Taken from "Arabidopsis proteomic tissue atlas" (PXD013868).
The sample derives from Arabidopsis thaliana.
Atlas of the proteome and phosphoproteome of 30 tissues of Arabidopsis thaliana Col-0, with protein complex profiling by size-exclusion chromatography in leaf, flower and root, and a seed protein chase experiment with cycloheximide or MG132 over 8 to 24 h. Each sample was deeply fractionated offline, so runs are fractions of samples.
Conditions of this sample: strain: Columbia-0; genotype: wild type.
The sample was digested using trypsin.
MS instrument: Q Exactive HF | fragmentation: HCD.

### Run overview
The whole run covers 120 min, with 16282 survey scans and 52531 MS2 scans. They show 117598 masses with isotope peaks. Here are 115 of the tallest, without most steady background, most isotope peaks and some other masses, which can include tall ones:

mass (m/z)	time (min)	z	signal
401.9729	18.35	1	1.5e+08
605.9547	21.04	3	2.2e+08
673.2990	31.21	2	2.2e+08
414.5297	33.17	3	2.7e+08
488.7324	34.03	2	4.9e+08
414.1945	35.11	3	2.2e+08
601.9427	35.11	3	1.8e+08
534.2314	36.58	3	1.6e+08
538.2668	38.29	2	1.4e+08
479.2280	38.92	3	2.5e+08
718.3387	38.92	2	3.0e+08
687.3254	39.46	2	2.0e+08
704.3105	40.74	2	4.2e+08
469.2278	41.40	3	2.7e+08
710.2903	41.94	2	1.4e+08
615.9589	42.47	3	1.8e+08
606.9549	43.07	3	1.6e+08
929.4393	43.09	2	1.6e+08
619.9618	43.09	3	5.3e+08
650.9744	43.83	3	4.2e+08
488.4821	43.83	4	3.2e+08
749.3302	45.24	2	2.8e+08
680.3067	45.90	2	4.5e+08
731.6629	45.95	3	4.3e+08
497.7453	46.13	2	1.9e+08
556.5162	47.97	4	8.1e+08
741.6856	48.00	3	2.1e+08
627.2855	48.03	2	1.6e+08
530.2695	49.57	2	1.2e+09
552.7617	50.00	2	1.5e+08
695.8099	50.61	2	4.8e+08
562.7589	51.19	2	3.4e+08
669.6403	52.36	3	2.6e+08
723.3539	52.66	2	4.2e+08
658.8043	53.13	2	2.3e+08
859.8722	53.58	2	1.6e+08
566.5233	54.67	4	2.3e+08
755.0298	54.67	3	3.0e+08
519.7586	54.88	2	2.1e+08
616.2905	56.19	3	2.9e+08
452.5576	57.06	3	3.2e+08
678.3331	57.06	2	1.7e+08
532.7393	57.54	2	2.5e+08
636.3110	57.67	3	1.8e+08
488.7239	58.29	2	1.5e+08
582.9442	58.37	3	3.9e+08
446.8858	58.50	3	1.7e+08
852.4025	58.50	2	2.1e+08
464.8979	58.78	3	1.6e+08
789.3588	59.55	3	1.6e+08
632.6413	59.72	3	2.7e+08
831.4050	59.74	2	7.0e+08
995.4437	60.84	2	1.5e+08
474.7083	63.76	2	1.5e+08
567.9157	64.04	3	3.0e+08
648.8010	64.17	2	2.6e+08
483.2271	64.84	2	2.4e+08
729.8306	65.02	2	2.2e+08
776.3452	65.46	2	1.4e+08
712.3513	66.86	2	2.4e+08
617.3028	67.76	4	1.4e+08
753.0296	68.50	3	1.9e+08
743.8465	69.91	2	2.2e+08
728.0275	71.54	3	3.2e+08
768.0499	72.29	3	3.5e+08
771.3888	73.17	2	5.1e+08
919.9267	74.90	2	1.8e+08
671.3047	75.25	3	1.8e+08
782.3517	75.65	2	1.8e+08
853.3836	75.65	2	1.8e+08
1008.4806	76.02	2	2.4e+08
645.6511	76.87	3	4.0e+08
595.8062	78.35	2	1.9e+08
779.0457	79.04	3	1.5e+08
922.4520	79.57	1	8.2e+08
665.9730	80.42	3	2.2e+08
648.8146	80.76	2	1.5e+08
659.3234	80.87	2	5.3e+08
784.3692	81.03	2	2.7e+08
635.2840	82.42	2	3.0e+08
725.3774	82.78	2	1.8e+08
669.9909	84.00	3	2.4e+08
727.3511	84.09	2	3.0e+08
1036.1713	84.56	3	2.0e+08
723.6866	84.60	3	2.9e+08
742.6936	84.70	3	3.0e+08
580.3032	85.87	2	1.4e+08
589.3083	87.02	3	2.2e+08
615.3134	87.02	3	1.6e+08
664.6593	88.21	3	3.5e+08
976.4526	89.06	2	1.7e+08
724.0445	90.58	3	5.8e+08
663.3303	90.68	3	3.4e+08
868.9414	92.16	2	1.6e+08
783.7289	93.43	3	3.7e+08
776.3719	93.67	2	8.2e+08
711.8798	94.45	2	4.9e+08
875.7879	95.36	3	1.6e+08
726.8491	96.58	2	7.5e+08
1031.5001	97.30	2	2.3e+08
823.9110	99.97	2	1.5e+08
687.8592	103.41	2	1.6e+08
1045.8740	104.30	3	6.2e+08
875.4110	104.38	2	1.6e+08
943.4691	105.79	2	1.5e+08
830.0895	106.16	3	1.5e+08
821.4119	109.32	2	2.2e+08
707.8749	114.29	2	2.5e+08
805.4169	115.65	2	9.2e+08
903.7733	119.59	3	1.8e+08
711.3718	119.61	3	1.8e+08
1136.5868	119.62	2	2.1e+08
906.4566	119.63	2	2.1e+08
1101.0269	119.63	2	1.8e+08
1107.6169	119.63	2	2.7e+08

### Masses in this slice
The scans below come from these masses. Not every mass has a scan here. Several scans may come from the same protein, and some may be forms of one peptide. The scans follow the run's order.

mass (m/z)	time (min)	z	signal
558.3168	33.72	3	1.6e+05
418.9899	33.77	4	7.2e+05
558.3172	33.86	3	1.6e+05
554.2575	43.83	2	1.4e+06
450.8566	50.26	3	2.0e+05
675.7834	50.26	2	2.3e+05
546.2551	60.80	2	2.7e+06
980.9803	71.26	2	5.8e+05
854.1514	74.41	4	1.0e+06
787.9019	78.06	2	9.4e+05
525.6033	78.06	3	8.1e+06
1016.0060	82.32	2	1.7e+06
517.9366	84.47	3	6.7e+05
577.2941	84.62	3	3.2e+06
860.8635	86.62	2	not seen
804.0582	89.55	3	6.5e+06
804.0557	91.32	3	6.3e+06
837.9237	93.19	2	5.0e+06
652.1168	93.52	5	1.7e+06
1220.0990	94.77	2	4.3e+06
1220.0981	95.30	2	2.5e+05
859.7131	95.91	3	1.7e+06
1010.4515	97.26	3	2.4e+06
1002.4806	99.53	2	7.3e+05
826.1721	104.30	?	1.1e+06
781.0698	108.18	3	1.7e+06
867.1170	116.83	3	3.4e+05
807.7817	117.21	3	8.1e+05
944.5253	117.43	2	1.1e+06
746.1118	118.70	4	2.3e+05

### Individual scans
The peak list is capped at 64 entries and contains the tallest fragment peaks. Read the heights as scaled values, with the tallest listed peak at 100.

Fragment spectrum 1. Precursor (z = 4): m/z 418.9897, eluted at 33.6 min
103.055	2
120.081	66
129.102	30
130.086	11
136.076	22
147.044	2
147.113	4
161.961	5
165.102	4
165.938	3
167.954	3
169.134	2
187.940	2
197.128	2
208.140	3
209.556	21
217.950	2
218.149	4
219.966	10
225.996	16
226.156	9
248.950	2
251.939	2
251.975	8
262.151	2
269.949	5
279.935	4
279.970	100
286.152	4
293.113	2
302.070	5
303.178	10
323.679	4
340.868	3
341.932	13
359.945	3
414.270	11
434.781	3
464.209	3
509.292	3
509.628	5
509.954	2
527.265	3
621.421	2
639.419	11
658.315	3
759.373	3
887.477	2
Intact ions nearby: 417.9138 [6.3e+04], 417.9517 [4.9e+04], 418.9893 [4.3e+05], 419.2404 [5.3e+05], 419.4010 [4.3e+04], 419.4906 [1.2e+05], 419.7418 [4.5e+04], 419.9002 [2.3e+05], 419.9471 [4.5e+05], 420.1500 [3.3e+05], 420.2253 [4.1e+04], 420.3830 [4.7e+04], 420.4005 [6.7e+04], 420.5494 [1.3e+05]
Top candidate: FC[Carbamidomethyl]RPIMTKPKPVAK (99%)
Peak identities: imm F 120.08, y(1)-H2O 129.10, y(1)-NH3 130.09, y(1) 147.11, y(2) 218.15, y(4) 414.27, y(8)^2+ 434.78, b(3) 464.21, y(13)^3+ 509.29, y(13)^3+ iso1 509.63, y(6) 639.42

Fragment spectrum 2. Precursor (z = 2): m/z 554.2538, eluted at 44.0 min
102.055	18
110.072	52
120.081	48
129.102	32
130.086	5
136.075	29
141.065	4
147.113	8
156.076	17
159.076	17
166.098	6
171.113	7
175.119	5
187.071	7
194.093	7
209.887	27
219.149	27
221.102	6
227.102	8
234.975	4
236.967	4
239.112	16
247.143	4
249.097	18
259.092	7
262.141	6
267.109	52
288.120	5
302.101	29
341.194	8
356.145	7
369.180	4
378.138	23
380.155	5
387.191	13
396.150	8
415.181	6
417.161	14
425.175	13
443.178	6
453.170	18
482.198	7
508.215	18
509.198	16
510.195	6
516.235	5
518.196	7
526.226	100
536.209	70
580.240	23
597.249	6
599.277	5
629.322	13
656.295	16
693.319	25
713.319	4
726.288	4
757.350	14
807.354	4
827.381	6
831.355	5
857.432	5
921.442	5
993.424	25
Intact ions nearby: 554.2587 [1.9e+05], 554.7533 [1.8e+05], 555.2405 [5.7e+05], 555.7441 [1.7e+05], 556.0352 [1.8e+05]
Top candidate: ADDLIEM[Oxidation]ER (90%)
Peak identities: imm E 102.06, a(2) 159.08, y(1) 175.12, b(2) 187.07, b(3) 302.10, b(4) 415.18, y(4) 580.24, y(5)-CH4SO 629.32, y(5) 693.32, y(7)-CH4SO 857.43, y(7) 921.44

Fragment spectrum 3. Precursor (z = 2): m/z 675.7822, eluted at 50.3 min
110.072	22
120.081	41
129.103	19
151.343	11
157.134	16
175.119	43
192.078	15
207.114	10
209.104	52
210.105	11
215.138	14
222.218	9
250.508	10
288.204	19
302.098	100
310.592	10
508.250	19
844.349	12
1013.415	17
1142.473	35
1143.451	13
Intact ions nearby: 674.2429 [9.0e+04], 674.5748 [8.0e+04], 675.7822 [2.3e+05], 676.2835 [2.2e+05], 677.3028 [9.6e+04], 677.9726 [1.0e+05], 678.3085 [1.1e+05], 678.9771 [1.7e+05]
Top candidate: AHEC[Carbamidomethyl]VMDGFER (90%)
Peak identities: imm H 110.07, imm F 120.08, y(1) 175.12, b(2) 209.10, y(4) 508.25, y(8) 1013.42, y(9) 1142.47

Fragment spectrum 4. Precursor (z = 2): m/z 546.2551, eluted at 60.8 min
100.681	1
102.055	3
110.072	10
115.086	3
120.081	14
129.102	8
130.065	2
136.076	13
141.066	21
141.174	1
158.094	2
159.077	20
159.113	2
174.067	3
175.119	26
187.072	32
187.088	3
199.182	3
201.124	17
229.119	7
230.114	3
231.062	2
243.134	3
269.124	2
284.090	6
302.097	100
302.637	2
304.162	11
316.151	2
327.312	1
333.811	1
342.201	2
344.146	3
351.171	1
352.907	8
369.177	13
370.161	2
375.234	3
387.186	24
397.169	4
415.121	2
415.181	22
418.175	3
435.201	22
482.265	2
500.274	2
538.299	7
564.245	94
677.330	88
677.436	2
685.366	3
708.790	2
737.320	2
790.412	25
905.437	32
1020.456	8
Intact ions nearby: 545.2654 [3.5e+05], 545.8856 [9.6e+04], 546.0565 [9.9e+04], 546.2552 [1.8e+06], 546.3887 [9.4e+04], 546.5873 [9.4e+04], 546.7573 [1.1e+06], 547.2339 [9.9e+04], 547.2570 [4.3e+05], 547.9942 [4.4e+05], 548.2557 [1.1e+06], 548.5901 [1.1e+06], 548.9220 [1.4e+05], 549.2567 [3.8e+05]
Against scan 2, the neutral mass is about 16.00 Da lighter. Shared peaks include scan 2's b(2), b(3), b(4) and y(1). Moved by the same mass: scan 2's y(4) to 564.25, y(5) to 677.33, y(7) to 905.44.
Top candidate: ADDLIEMER (99%)
Peak identities: imm E 102.06, y(1)-NH3 158.09, a(2) 159.08, y(1) 175.12, b(2) 187.07, internal DL-CO 201.12, internal DL 229.12, internal DD 231.06, internal IE 243.13, b(3)-H2O 284.09, b(3) 302.10, y(2) 304.16, internal DLI 342.20, internal DDL 344.15, a(4) 387.19, b(4)-H2O 397.17, b(4) 415.18, y(3)-NH3 418.18, y(3) 435.20, y(4) 564.25, y(5) 677.33, y(6) 790.41, y(7) 905.44, y(8) 1020.46

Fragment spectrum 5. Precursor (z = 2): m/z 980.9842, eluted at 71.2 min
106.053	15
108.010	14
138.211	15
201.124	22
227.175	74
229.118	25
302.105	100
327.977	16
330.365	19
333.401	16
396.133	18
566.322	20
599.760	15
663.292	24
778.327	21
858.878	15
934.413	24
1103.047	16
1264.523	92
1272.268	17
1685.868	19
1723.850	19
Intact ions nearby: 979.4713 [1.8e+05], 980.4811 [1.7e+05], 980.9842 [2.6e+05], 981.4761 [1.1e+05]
Top candidate: LLLENINSEGVDGSDEQK at M+1 (90%)
Peak identities: b(2) 227.18, b(5)-NH3 566.32, y(6) 663.29, y(7) 778.33, y(16)-NH3^2+ 858.88, y(9) 934.41, y(12) 1264.52

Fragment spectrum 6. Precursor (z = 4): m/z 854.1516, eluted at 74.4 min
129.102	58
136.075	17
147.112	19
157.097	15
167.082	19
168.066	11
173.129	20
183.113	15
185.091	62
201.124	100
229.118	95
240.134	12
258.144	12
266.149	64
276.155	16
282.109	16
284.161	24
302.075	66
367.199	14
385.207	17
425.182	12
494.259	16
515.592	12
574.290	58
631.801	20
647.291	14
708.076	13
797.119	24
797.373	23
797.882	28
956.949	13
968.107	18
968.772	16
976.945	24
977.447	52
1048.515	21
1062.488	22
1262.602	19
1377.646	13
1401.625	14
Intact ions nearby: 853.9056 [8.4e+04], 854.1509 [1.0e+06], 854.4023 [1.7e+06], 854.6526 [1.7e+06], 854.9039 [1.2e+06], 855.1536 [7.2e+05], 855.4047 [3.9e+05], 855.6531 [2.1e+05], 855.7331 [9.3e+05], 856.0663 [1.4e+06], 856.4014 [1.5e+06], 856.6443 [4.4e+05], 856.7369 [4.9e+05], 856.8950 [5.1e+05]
Top candidate: IDPSVTMMTVEEKPDVTYN[Deamidated]DVGGC[Carbamidomethyl]KEQIEK (85%); alternatively something else (15%)
Peak identities: y(1)-H2O 129.10, imm Y 136.08, y(1) 147.11, internal VG 157.10, internal PS-H2O 167.08, internal PS 185.09, a(2) 201.12, b(2) 229.12, y(2)-H2O 258.14, internal PSV-H2O 266.15, y(2) 276.16, internal PSV 284.16, internal PSVT 385.21, b(5)-H2O 494.26, y(10)^2+ 574.29, y(11)^2+ 631.80, internal PSVTMM 647.29, y(28)^4+ 797.12, y(28)^4+ iso1 797.37, y(25)^3+ 968.11, y(17)^2+ 976.95, y(17)^2+ iso1 977.45, y(9) 1048.52, y(28)^3+ 1062.49, y(11) 1262.60

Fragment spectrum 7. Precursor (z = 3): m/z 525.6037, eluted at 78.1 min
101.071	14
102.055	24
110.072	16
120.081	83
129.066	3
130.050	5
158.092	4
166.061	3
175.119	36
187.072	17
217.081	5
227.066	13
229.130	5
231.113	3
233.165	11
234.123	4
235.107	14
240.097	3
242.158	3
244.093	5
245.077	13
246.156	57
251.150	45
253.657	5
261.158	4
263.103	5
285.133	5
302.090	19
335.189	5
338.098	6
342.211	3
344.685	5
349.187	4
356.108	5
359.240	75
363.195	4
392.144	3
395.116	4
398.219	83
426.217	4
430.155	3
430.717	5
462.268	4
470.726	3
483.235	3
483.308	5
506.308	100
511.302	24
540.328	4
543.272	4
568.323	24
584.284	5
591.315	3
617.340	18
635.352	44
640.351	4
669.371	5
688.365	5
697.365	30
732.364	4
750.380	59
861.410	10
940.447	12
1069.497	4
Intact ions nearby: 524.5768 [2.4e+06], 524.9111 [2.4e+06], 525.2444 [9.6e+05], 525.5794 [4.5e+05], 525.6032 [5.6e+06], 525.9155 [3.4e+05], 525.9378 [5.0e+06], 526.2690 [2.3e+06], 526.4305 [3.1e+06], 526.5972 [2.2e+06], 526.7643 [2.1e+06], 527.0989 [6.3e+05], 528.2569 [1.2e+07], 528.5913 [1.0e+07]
Top candidate: LHFIGEQDEFLAR (99%)
Peak identities: imm Q 101.07, imm E 102.06, imm H 110.07, imm F 120.08, y(1)-NH3 158.09, y(1) 175.12, internal GE 187.07, internal DE-CO 217.08, internal DE-H2O 227.07, y(2)-NH3 229.13, internal FI-CO 233.17, internal QD 244.09, internal DE 245.08, y(2) 246.16, b(2) 251.15, y(4)^2+ 253.66, internal FI 261.16, internal HF 285.13, y(3)-NH3 342.21, b(6)^2+ 349.19, y(3) 359.24, internal DEF 392.14, b(3) 398.22, internal GEQD 430.16, y(7)-H2O^2+ 430.72, b(8)^2+ 470.73, a(4) 483.31, y(4) 506.31, b(4) 511.30, a(5) 540.33, b(5) 568.32, y(5)-H2O 617.34, y(5) 635.35, a(6) 669.37, b(6) 697.37, y(6)-H2O 732.36, y(6) 750.38, y(7)-NH3 861.41, b(8) 940.45, b(9) 1069.50

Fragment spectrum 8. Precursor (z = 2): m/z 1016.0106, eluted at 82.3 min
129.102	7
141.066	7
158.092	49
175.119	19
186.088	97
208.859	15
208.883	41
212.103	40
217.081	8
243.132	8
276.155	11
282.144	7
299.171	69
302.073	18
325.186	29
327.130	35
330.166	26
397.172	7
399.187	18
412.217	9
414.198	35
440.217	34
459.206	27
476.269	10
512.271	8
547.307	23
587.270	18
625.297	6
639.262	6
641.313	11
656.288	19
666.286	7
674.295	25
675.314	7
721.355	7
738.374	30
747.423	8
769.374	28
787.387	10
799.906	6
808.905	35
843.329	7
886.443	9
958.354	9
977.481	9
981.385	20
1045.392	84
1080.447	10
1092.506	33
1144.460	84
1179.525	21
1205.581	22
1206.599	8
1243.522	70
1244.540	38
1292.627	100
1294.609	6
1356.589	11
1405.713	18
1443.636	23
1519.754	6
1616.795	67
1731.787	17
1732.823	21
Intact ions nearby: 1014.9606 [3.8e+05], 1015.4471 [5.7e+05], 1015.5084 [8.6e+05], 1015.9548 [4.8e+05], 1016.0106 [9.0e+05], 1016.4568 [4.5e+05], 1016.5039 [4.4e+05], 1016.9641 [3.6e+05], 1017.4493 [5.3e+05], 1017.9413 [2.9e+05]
Top candidate: NAIDPNISLDDDTVASIEK at M+1 (90%)
Peak identities: y(1)-H2O 129.10, a(2) 158.09, b(2) 186.09, internal PN 212.10, internal DT 217.08, internal IE 243.13, y(2) 276.16, b(3)-NH3 282.14, b(3) 299.17, internal PNI 325.19, internal DPN 327.13, internal SIE 330.17, b(4)-NH3 397.17, internal PNIS 412.22, b(4) 414.20, y(4) 476.27, y(5) 547.31, b(6) 625.30, b(7)-NH3 721.36, b(7) 738.37, y(7) 747.42, y(15)-H2O^2+ 799.91, y(15)^2+ 808.91, y(9) 977.48, y(10) 1092.51, y(11) 1205.58, y(12) 1292.63, y(13) 1405.71, y(14) 1519.75, y(15) 1616.80

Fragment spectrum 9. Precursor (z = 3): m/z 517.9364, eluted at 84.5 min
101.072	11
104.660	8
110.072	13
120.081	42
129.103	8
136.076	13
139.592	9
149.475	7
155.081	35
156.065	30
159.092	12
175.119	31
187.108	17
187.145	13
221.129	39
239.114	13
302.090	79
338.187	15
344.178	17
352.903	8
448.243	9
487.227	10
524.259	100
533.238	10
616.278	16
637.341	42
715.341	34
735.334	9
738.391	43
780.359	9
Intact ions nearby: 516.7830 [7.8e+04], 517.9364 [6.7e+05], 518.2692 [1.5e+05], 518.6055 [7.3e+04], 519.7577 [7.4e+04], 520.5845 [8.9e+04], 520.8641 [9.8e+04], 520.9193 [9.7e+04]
Top candidate: TFTHEVVTLWYR (95%)
Peak identities: imm H 110.07, imm F 120.08, imm Y 136.08, imm W 159.09, y(1) 175.12, a(2) 221.13, internal TH 239.11, y(2) 338.19, b(4) 487.23, y(3) 524.26, b(5) 616.28, y(4) 637.34, b(6) 715.34, y(5) 738.39

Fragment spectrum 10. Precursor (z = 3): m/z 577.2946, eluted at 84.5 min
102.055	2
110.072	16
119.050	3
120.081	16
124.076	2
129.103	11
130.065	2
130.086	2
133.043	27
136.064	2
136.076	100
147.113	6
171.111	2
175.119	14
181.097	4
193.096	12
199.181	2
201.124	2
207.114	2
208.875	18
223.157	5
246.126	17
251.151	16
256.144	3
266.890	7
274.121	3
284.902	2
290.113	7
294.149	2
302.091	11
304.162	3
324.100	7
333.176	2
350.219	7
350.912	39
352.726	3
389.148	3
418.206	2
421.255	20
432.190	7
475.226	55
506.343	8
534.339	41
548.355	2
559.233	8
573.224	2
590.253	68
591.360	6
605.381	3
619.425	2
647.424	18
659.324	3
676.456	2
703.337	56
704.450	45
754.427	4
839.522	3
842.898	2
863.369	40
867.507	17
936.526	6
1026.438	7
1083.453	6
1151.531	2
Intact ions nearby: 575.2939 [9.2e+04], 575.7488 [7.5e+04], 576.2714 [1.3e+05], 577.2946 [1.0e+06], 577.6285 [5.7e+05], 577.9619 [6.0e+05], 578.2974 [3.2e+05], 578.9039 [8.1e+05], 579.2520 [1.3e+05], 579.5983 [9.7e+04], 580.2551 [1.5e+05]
Top candidate: HLVALLGYC[Carbamidomethyl]LDGNER (99%)
Peak identities: imm E 102.06, imm H 110.07, imm C(cam) 133.04, imm Y 136.08, internal VA 171.11, y(1) 175.12, a(2) 223.16, internal C[Carbamidomethyl]L-CO 246.13, b(2) 251.15, internal C[Carbamidomethyl]L 274.12, y(2) 304.16, internal YC[Carbamidomethyl] 324.10, b(3) 350.22, b(7)^2+ 352.73, internal C[Carbamidomethyl]LD 389.15, y(3) 418.21, b(4) 421.26, y(7)^2+ 432.19, y(4) 475.23, a(5) 506.34, b(5) 534.34, y(5)-NH3 573.22, y(5) 590.25, a(6) 619.43, b(6) 647.42, a(7) 676.46, y(6) 703.34, b(7) 704.45, y(7) 863.37, b(8) 867.51, y(8) 1026.44, y(9) 1083.45

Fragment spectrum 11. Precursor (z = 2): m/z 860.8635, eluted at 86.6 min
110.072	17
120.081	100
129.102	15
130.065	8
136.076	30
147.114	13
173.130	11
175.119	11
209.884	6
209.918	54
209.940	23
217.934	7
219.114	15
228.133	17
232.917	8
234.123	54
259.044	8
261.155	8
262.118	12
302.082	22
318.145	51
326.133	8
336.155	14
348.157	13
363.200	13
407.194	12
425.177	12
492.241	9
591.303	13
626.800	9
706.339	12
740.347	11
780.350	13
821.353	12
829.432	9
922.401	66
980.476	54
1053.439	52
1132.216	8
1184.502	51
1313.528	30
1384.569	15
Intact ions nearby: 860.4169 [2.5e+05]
Top candidate: TSFAEMMTDDVETSR at M+1 (99%)
Peak identities: imm F 120.08, y(1) 175.12, internal FA 219.11, b(3)-H2O 318.15, b(3) 336.16, internal FAE 348.16, y(3) 363.20, b(4) 407.19, y(4) 492.24, y(5) 591.30, y(6) 706.34, y(7) 821.35, y(8) 922.40, y(9) 1053.44, y(10) 1184.50, y(11) 1313.53, y(12) 1384.57

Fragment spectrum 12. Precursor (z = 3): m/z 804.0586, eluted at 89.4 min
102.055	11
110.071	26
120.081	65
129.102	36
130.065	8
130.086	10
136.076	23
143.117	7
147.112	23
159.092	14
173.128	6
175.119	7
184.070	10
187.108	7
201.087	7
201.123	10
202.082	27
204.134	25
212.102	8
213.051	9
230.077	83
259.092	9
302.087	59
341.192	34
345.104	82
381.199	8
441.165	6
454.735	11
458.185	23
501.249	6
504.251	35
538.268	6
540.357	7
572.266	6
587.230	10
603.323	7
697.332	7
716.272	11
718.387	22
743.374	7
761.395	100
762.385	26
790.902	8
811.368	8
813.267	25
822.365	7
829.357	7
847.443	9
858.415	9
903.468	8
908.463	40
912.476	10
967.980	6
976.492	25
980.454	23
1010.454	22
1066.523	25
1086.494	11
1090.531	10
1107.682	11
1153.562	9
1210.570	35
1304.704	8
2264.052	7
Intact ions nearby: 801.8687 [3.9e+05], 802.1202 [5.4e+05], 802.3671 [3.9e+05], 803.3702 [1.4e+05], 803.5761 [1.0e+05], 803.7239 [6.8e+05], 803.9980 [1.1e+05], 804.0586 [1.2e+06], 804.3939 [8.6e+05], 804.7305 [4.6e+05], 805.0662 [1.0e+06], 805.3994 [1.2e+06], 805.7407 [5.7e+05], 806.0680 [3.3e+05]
Top candidate: NDDLEELKELGSGTFGTVYHGK at M+1 (90%)
Peak identities: imm E 102.06, imm H 110.07, imm F 120.08, y(1)-H2O 129.10, y(1)-NH3 130.09, imm Y 136.08, y(1) 147.11, internal TV-CO 173.13, y(2)-NH3 187.11, internal TV 201.12, a(2) 202.08, y(2) 204.13, b(2)-NH3 213.05, b(2) 230.08, internal EE 259.09, y(3) 341.19, b(3) 345.10, y(7)^2+ 381.20, b(4)-NH3 441.17, y(8)^2+ 454.74, b(4) 458.19, y(4) 504.25, b(5) 587.23, y(5) 603.32, b(6) 716.27, y(7)-H2O 743.37, y(7) 761.40, y(15)^2+ 790.90, b(7) 829.36, y(16)^2+ 847.44, y(17)-NH3^2+ 903.47, y(8) 908.46, y(18)-NH3^2+ 967.98, y(18)^2+ 976.49, y(10) 1066.52, b(9) 1086.49, y(20)^2+ 1090.53, y(11) 1153.56, y(12) 1210.57

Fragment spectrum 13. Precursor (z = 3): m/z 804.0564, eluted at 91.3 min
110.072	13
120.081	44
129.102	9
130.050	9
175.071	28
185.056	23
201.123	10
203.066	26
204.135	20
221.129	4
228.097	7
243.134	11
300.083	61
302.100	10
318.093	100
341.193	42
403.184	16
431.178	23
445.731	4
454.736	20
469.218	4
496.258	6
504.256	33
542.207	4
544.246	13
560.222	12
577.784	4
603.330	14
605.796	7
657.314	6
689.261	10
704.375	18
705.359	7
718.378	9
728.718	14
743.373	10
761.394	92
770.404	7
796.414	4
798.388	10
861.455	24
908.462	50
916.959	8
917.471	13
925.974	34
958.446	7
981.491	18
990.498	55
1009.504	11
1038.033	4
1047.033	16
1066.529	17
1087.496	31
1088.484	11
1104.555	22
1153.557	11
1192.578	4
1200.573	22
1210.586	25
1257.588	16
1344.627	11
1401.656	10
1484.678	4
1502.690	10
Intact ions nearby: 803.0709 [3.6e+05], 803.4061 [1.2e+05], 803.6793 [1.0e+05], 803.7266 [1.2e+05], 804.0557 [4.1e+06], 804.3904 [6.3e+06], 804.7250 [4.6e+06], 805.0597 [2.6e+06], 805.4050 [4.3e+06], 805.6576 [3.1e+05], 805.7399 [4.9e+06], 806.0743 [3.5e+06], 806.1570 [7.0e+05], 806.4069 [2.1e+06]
Top candidate: DSDLEELRELGSGTFGTVYHGK (99%)
Peak identities: imm H 110.07, imm F 120.08, y(1)-H2O 129.10, a(2) 175.07, b(2)-H2O 185.06, internal TV 201.12, b(2) 203.07, y(2) 204.14, internal LE 243.13, b(3)-H2O 300.08, b(3) 318.09, y(3) 341.19, a(4) 403.18, b(4) 431.18, y(8)-H2O^2+ 445.73, y(8)^2+ 454.74, y(9)-H2O^2+ 496.26, y(4) 504.26, b(5)-H2O 542.21, b(9)^2+ 544.25, b(5) 560.22, y(5) 603.33, y(12)^2+ 605.80, b(6) 689.26, y(6) 704.38, y(7)-H2O 743.37, y(7) 761.39, parent-NH3^3+ 798.39, y(16)^2+ 861.46, y(8) 908.46, y(17)-H2O^2+ 916.96, y(17)-NH3^2+ 917.47, y(17)^2+ 925.97, b(8) 958.45, y(18)-H2O^2+ 981.49, y(18)^2+ 990.50, y(9) 1009.50, y(19)-H2O^2+ 1038.03, y(19)^2+ 1047.03, y(10) 1066.53, b(9) 1087.50, y(20)^2+ 1104.56, y(11) 1153.56, y(12)-H2O 1192.58, b(10) 1200.57, y(12) 1210.59, b(11) 1257.59, b(12) 1344.63, b(13) 1401.66, b(14)-H2O 1484.68, b(14) 1502.69

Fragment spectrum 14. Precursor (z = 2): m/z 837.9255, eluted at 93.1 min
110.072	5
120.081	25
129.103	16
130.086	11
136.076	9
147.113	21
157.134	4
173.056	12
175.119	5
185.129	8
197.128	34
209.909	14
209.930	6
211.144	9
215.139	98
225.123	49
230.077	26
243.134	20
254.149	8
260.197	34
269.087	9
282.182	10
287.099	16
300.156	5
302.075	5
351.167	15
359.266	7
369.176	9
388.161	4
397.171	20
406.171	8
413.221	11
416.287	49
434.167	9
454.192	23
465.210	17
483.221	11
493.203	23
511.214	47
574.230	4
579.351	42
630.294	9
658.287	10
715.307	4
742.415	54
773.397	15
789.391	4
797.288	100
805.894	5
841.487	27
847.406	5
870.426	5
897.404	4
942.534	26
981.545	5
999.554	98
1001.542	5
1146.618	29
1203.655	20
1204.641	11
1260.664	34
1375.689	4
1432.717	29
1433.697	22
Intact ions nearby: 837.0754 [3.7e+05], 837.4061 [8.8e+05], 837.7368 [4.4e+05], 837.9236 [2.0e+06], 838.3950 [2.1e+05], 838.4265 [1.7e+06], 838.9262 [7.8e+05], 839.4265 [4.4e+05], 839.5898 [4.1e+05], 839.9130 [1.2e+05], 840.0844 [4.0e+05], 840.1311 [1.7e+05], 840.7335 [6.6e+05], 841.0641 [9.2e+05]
Top candidate: ELGDGGFGTVYYGVLK (99%)
Peak identities: imm F 120.08, y(1)-H2O 129.10, y(1)-NH3 130.09, imm Y 136.08, y(1) 147.11, internal GD 173.06, a(2) 215.14, b(2)-H2O 225.12, internal GDG 230.08, b(2) 243.13, y(2) 260.20, internal GDGG 287.10, b(3) 300.16, y(3) 359.27, b(4)-H2O 397.17, y(4) 416.29, b(5)-H2O 454.19, internal VYYG 483.22, b(6)-H2O 511.21, y(5) 579.35, b(7)-H2O 658.29, b(8)-H2O 715.31, y(6) 742.42, y(15)^2+ 773.40, y(7) 841.49, y(8) 942.53, y(9)-H2O 981.55, y(9) 999.55, y(10) 1146.62, y(12) 1260.66, y(13) 1375.69, y(14) 1432.72

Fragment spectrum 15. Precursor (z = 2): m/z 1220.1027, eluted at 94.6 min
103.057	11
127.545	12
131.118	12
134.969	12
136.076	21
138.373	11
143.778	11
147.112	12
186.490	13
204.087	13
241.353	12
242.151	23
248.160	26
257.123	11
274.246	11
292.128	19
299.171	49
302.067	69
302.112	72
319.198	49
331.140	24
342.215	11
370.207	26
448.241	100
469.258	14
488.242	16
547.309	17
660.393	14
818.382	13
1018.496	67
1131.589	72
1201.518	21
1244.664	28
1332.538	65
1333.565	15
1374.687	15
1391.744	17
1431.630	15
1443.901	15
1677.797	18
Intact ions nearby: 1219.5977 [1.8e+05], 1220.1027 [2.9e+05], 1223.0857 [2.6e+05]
Top candidate: LQGAYGGNGNDFLLNDELVEATK at M+1 (95%)
Peak identities: imm Y 136.08, y(1) 147.11, b(2) 242.15, y(2) 248.16, internal QGA 257.12, internal GAY 292.13, b(3) 299.17, y(3) 319.20, a(4) 342.22, b(4) 370.21, y(4) 448.24, y(5) 547.31, y(6) 660.39, b(9) 818.38, y(9) 1018.50, y(10) 1131.59, y(11) 1244.66, y(12) 1391.74

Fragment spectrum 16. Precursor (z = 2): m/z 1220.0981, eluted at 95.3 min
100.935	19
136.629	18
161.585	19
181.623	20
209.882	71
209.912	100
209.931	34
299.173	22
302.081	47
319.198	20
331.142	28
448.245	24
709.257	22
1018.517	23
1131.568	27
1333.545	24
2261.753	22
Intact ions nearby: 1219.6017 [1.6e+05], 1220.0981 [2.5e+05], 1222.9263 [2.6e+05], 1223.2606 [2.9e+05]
Top candidate: LQGAYGGNGNDFLLNDELVEATK at M+1 (55%); alternatively something else (45%)
Peak identities: b(3) 299.17, y(3) 319.20, y(4) 448.25, y(9) 1018.52, y(10) 1131.57

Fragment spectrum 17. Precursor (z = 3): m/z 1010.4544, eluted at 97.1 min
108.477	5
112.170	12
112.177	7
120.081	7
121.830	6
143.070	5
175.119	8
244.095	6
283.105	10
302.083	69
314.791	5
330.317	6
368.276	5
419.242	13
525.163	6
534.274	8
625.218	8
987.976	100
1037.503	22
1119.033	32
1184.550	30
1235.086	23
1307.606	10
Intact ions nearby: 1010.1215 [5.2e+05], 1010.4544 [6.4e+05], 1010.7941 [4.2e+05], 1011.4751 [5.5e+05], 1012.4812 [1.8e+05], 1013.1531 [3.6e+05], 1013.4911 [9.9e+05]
Top candidate: EGNDGSTMYVPYVSSAFYASRPDDIMR at M+1 (90%)
Peak identities: imm F 120.08, y(1) 175.12, b(3)-H2O 283.11, y(3) 419.24, y(4) 534.27, y(17)^2+ 987.98, y(18)^2+ 1037.50, y(19)^2+ 1119.03, y(20)^2+ 1184.55, y(21)^2+ 1235.09

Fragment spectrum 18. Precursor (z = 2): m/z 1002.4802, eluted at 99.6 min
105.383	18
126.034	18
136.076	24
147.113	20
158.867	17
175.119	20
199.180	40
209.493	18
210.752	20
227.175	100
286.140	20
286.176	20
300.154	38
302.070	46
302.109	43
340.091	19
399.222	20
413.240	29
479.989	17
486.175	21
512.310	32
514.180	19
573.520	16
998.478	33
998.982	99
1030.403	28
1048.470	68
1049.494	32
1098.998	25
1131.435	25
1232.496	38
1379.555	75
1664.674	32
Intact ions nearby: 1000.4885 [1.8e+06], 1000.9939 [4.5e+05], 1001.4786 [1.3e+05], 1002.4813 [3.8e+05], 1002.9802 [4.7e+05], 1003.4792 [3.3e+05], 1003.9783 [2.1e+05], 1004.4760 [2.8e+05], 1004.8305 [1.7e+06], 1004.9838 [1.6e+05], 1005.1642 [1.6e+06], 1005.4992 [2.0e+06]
Top candidate: ILLGEVFTTDDYGC[Carbamidomethyl]C[Carbamidomethyl]LK (90%)
Peak identities: imm Y 136.08, y(1) 147.11, a(2) 199.18, b(2) 227.18, internal GEV 286.14, internal LGE 300.15, internal LGEV 399.22, internal LLGE 413.24, y(8) 1030.40, y(9) 1131.44, y(10) 1232.50, y(11) 1379.56, y(14) 1664.67

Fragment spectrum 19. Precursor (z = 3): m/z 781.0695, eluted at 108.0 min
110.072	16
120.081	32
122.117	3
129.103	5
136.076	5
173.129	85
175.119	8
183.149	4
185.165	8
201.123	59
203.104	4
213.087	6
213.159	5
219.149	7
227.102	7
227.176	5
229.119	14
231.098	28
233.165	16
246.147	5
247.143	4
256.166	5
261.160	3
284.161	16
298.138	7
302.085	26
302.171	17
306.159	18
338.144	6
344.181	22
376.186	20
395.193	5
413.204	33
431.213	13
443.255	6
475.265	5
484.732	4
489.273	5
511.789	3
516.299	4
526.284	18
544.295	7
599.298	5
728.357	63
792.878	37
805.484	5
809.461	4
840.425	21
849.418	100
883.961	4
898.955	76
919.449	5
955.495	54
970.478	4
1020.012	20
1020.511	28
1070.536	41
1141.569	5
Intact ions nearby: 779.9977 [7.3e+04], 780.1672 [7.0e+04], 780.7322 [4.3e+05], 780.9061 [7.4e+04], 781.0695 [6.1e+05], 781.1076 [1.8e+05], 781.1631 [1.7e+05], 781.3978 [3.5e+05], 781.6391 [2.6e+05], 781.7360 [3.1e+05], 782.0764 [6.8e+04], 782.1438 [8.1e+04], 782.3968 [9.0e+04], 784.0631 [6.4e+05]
Top candidate: SLTELVLEPLRAEQYYEMR at M+1 (99%)
Peak identities: imm Y 136.08, a(2) 173.13, y(1) 175.12, internal LV-CO 185.17, b(2) 201.12, internal TE-CO 203.10, internal TE-H2O 213.09, internal LV 213.16, internal EP 227.10, internal TE 231.10, b(3)-H2O 284.16, b(3) 302.17, y(2) 306.16, internal LTE 344.18, b(4)-H2O 413.20, b(4) 431.21, a(5) 516.30, b(5)-H2O 526.28, b(5) 544.30, y(11)^2+ 728.36, y(12)^2+ 792.88, y(13)^2+ 849.42, y(14)^2+ 898.96, y(15)^2+ 955.50, y(16)^2+ 1020.01, y(16)^2+ iso1 1020.51, y(17)^2+ 1070.54

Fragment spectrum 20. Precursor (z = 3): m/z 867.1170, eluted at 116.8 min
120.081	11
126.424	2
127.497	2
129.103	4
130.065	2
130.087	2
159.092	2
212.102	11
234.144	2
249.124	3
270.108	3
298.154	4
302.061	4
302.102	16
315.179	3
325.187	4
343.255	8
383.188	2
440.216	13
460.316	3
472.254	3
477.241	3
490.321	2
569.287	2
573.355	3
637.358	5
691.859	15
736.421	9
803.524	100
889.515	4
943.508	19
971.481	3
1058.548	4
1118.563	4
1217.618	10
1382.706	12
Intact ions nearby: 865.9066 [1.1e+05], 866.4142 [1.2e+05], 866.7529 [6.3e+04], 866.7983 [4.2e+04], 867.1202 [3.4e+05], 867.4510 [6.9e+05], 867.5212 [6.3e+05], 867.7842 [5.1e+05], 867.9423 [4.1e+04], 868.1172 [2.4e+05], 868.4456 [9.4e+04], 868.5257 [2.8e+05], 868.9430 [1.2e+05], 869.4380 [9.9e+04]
Top candidate: WKPTDLETFVPNLDPDGVDLLSK (90%)
Peak identities: imm F 120.08, y(1)-H2O 129.10, y(1)-NH3 130.09, imm W 159.09, y(2) 234.14, internal PDG 270.11, b(2)-NH3 298.15, b(2) 315.18, internal PNL 325.19, internal PNLD 440.22, y(4) 460.32, y(9)^2+ 472.25, b(8)-H2O^2+ 477.24, y(13)^2+ 691.86, y(9) 943.51, b(8) 971.48, y(10) 1058.55, b(9) 1118.56, b(10) 1217.62, y(13) 1382.71

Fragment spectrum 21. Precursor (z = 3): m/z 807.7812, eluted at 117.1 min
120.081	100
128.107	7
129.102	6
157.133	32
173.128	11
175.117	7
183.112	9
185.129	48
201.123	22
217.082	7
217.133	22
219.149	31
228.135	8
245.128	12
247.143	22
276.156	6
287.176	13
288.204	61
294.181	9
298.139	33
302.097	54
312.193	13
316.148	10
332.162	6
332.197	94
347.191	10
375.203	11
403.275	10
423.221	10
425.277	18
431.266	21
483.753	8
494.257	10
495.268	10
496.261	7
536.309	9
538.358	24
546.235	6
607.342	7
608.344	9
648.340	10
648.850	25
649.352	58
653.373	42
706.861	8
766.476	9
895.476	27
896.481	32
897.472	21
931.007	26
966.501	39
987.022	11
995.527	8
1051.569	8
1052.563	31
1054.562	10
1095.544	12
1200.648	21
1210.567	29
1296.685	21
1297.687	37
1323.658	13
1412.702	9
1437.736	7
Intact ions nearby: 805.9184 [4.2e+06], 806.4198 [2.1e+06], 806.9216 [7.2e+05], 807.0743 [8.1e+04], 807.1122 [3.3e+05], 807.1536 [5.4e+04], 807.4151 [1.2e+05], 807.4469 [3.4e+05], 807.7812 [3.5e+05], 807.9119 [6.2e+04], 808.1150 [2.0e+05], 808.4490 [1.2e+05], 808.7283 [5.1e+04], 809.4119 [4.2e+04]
Top candidate: no confident match

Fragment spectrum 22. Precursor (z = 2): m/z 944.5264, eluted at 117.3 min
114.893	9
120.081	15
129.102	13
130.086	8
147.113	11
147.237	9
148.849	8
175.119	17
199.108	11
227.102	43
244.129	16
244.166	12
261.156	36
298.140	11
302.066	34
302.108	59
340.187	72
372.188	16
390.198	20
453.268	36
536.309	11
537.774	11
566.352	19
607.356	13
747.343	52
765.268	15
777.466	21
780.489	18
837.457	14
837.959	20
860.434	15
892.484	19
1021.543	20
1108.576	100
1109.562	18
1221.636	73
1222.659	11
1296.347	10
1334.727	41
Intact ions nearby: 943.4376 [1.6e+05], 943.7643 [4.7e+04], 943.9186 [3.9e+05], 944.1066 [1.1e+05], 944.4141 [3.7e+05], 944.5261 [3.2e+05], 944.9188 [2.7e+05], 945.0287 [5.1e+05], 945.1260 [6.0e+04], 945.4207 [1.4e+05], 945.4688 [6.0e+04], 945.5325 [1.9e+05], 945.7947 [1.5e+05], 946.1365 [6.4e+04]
Top candidate: LTPELLLSEDGLGYVLR (99%)
Peak identities: y(1) 175.12, internal PEL 340.19, internal PELL 453.27, b(5)-H2O 536.31, internal PELLL 566.35, y(5) 607.36, y(7) 777.47, b(7) 780.49, y(15)^2+ 837.46, y(15)^2+ iso1 837.96, y(8) 892.48, y(9) 1021.54, y(10) 1108.58, y(11) 1221.64, y(12) 1334.73

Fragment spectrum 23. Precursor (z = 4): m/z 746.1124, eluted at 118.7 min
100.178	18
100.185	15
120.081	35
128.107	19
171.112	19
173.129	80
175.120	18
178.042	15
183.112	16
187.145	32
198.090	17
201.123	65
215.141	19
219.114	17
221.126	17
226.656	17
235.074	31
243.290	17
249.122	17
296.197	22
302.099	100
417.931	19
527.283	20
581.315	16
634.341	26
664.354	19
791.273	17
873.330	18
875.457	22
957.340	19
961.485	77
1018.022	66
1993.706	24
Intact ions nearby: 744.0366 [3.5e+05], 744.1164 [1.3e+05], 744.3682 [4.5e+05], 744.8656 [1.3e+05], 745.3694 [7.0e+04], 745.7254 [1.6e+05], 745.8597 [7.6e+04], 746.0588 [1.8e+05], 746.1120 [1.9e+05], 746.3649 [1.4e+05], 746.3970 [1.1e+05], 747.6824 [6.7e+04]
Top candidate: unassigned

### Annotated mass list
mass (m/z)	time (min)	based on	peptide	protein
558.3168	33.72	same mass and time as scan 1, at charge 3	FC[Carbamidomethyl]RPIMTKPKPVAK	HSP70-14
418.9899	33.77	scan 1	FC[Carbamidomethyl]RPIMTKPKPVAK	HSP70-14
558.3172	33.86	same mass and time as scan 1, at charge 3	FC[Carbamidomethyl]RPIMTKPKPVAK	HSP70-14
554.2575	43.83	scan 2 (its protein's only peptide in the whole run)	ADDLIEM[Oxidation]ER	EMB2750 (rests on one peptide)
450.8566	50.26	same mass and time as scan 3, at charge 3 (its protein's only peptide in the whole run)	AHEC[Carbamidomethyl]VMDGFER	BSL1 (or a close relative) (rests on one peptide)
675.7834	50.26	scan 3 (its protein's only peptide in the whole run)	AHEC[Carbamidomethyl]VMDGFER	BSL1 (or a close relative) (rests on one peptide)
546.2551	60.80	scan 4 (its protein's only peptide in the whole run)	ADDLIEMER	EMB2750 (rests on one peptide)
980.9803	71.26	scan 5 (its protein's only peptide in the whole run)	LLLENINSEGVDGSDEQK at M+1	ROS1 (rests on one peptide)
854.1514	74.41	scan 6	IDPSVTMMTVEEKPDVTYN[Deamidated]DVGGC[Carbamidomethyl]KEQIEK	RPT1A
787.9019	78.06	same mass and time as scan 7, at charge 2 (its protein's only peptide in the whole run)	LHFIGEQDEFLAR	OFUT30 (rests on one peptide)
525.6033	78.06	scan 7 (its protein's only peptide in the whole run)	LHFIGEQDEFLAR	OFUT30 (rests on one peptide)
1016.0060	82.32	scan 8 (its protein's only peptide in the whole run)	NAIDPNISLDDDTVASIEK at M+1	TMK3 (rests on one peptide)
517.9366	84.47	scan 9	TFTHEVVTLWYR	CDKA-1
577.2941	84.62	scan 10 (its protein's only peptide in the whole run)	HLVALLGYC[Carbamidomethyl]LDGNER	TMK3 (rests on one peptide)
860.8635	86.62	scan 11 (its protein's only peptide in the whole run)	TSFAEMMTDDVETSR at M+1	FIM5 (rests on one peptide)
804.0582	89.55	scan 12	NDDLEELKELGSGTFGTVYHGK at M+1	Protein kinase domain-containing protein (A0A5S9UQU0)
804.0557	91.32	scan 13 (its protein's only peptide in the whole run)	DSDLEELRELGSGTFGTVYHGK	T6H20.50 (rests on one peptide)
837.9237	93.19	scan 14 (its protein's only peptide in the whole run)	ELGDGGFGTVYYGVLK	LRK10L-1.4 (rests on one peptide)
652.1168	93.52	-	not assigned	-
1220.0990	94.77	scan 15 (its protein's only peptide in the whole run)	LQGAYGGNGNDFLLNDELVEATK at M+1	ECT3 (rests on one peptide)
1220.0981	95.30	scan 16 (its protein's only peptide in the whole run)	LQGAYGGNGNDFLLNDELVEATK at M+1 (uncertain)	ECT3, if the peptide is right (rests on one peptide)
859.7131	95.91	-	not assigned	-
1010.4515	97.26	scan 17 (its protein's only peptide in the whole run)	EGNDGSTMYVPYVSSAFYASRPDDIMR at M+1	T6H20.50 (rests on one peptide)
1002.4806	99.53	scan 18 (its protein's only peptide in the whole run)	ILLGEVFTTDDYGC[Carbamidomethyl]C[Carbamidomethyl]LK	PHYC (rests on one peptide)
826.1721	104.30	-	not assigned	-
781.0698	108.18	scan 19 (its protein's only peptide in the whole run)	SLTELVLEPLRAEQYYEMR at M+1	At4g32130 (rests on one peptide)
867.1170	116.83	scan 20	WKPTDLETFVPNLDPDGVDLLSK	CDKA-1
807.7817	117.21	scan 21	not assigned	-
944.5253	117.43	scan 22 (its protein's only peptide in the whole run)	LTPELLLSEDGLGYVLR	F13E7.24 (rests on one peptide)
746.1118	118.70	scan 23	not assigned	-

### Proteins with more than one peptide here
- Scans 8 and 10: 2 peptides of Receptor-like kinase TMK3 (TMK3, Q9SIT1). These scans cover residues 642-656 and 819-837 of its 943 residues.
- Scans 9 and 20: 2 peptides of Cyclin-dependent kinase A-1 (CDKA-1, P24100). These scans cover residues 159-170 and 244-266 of its 294 residues.
- Scans 13 and 17: 2 peptides of Uncharacterized protein T6H20.50 (T6H20.50, Q9STG4). These scans cover residues 485-511 and 885-906 of its 1171 residues.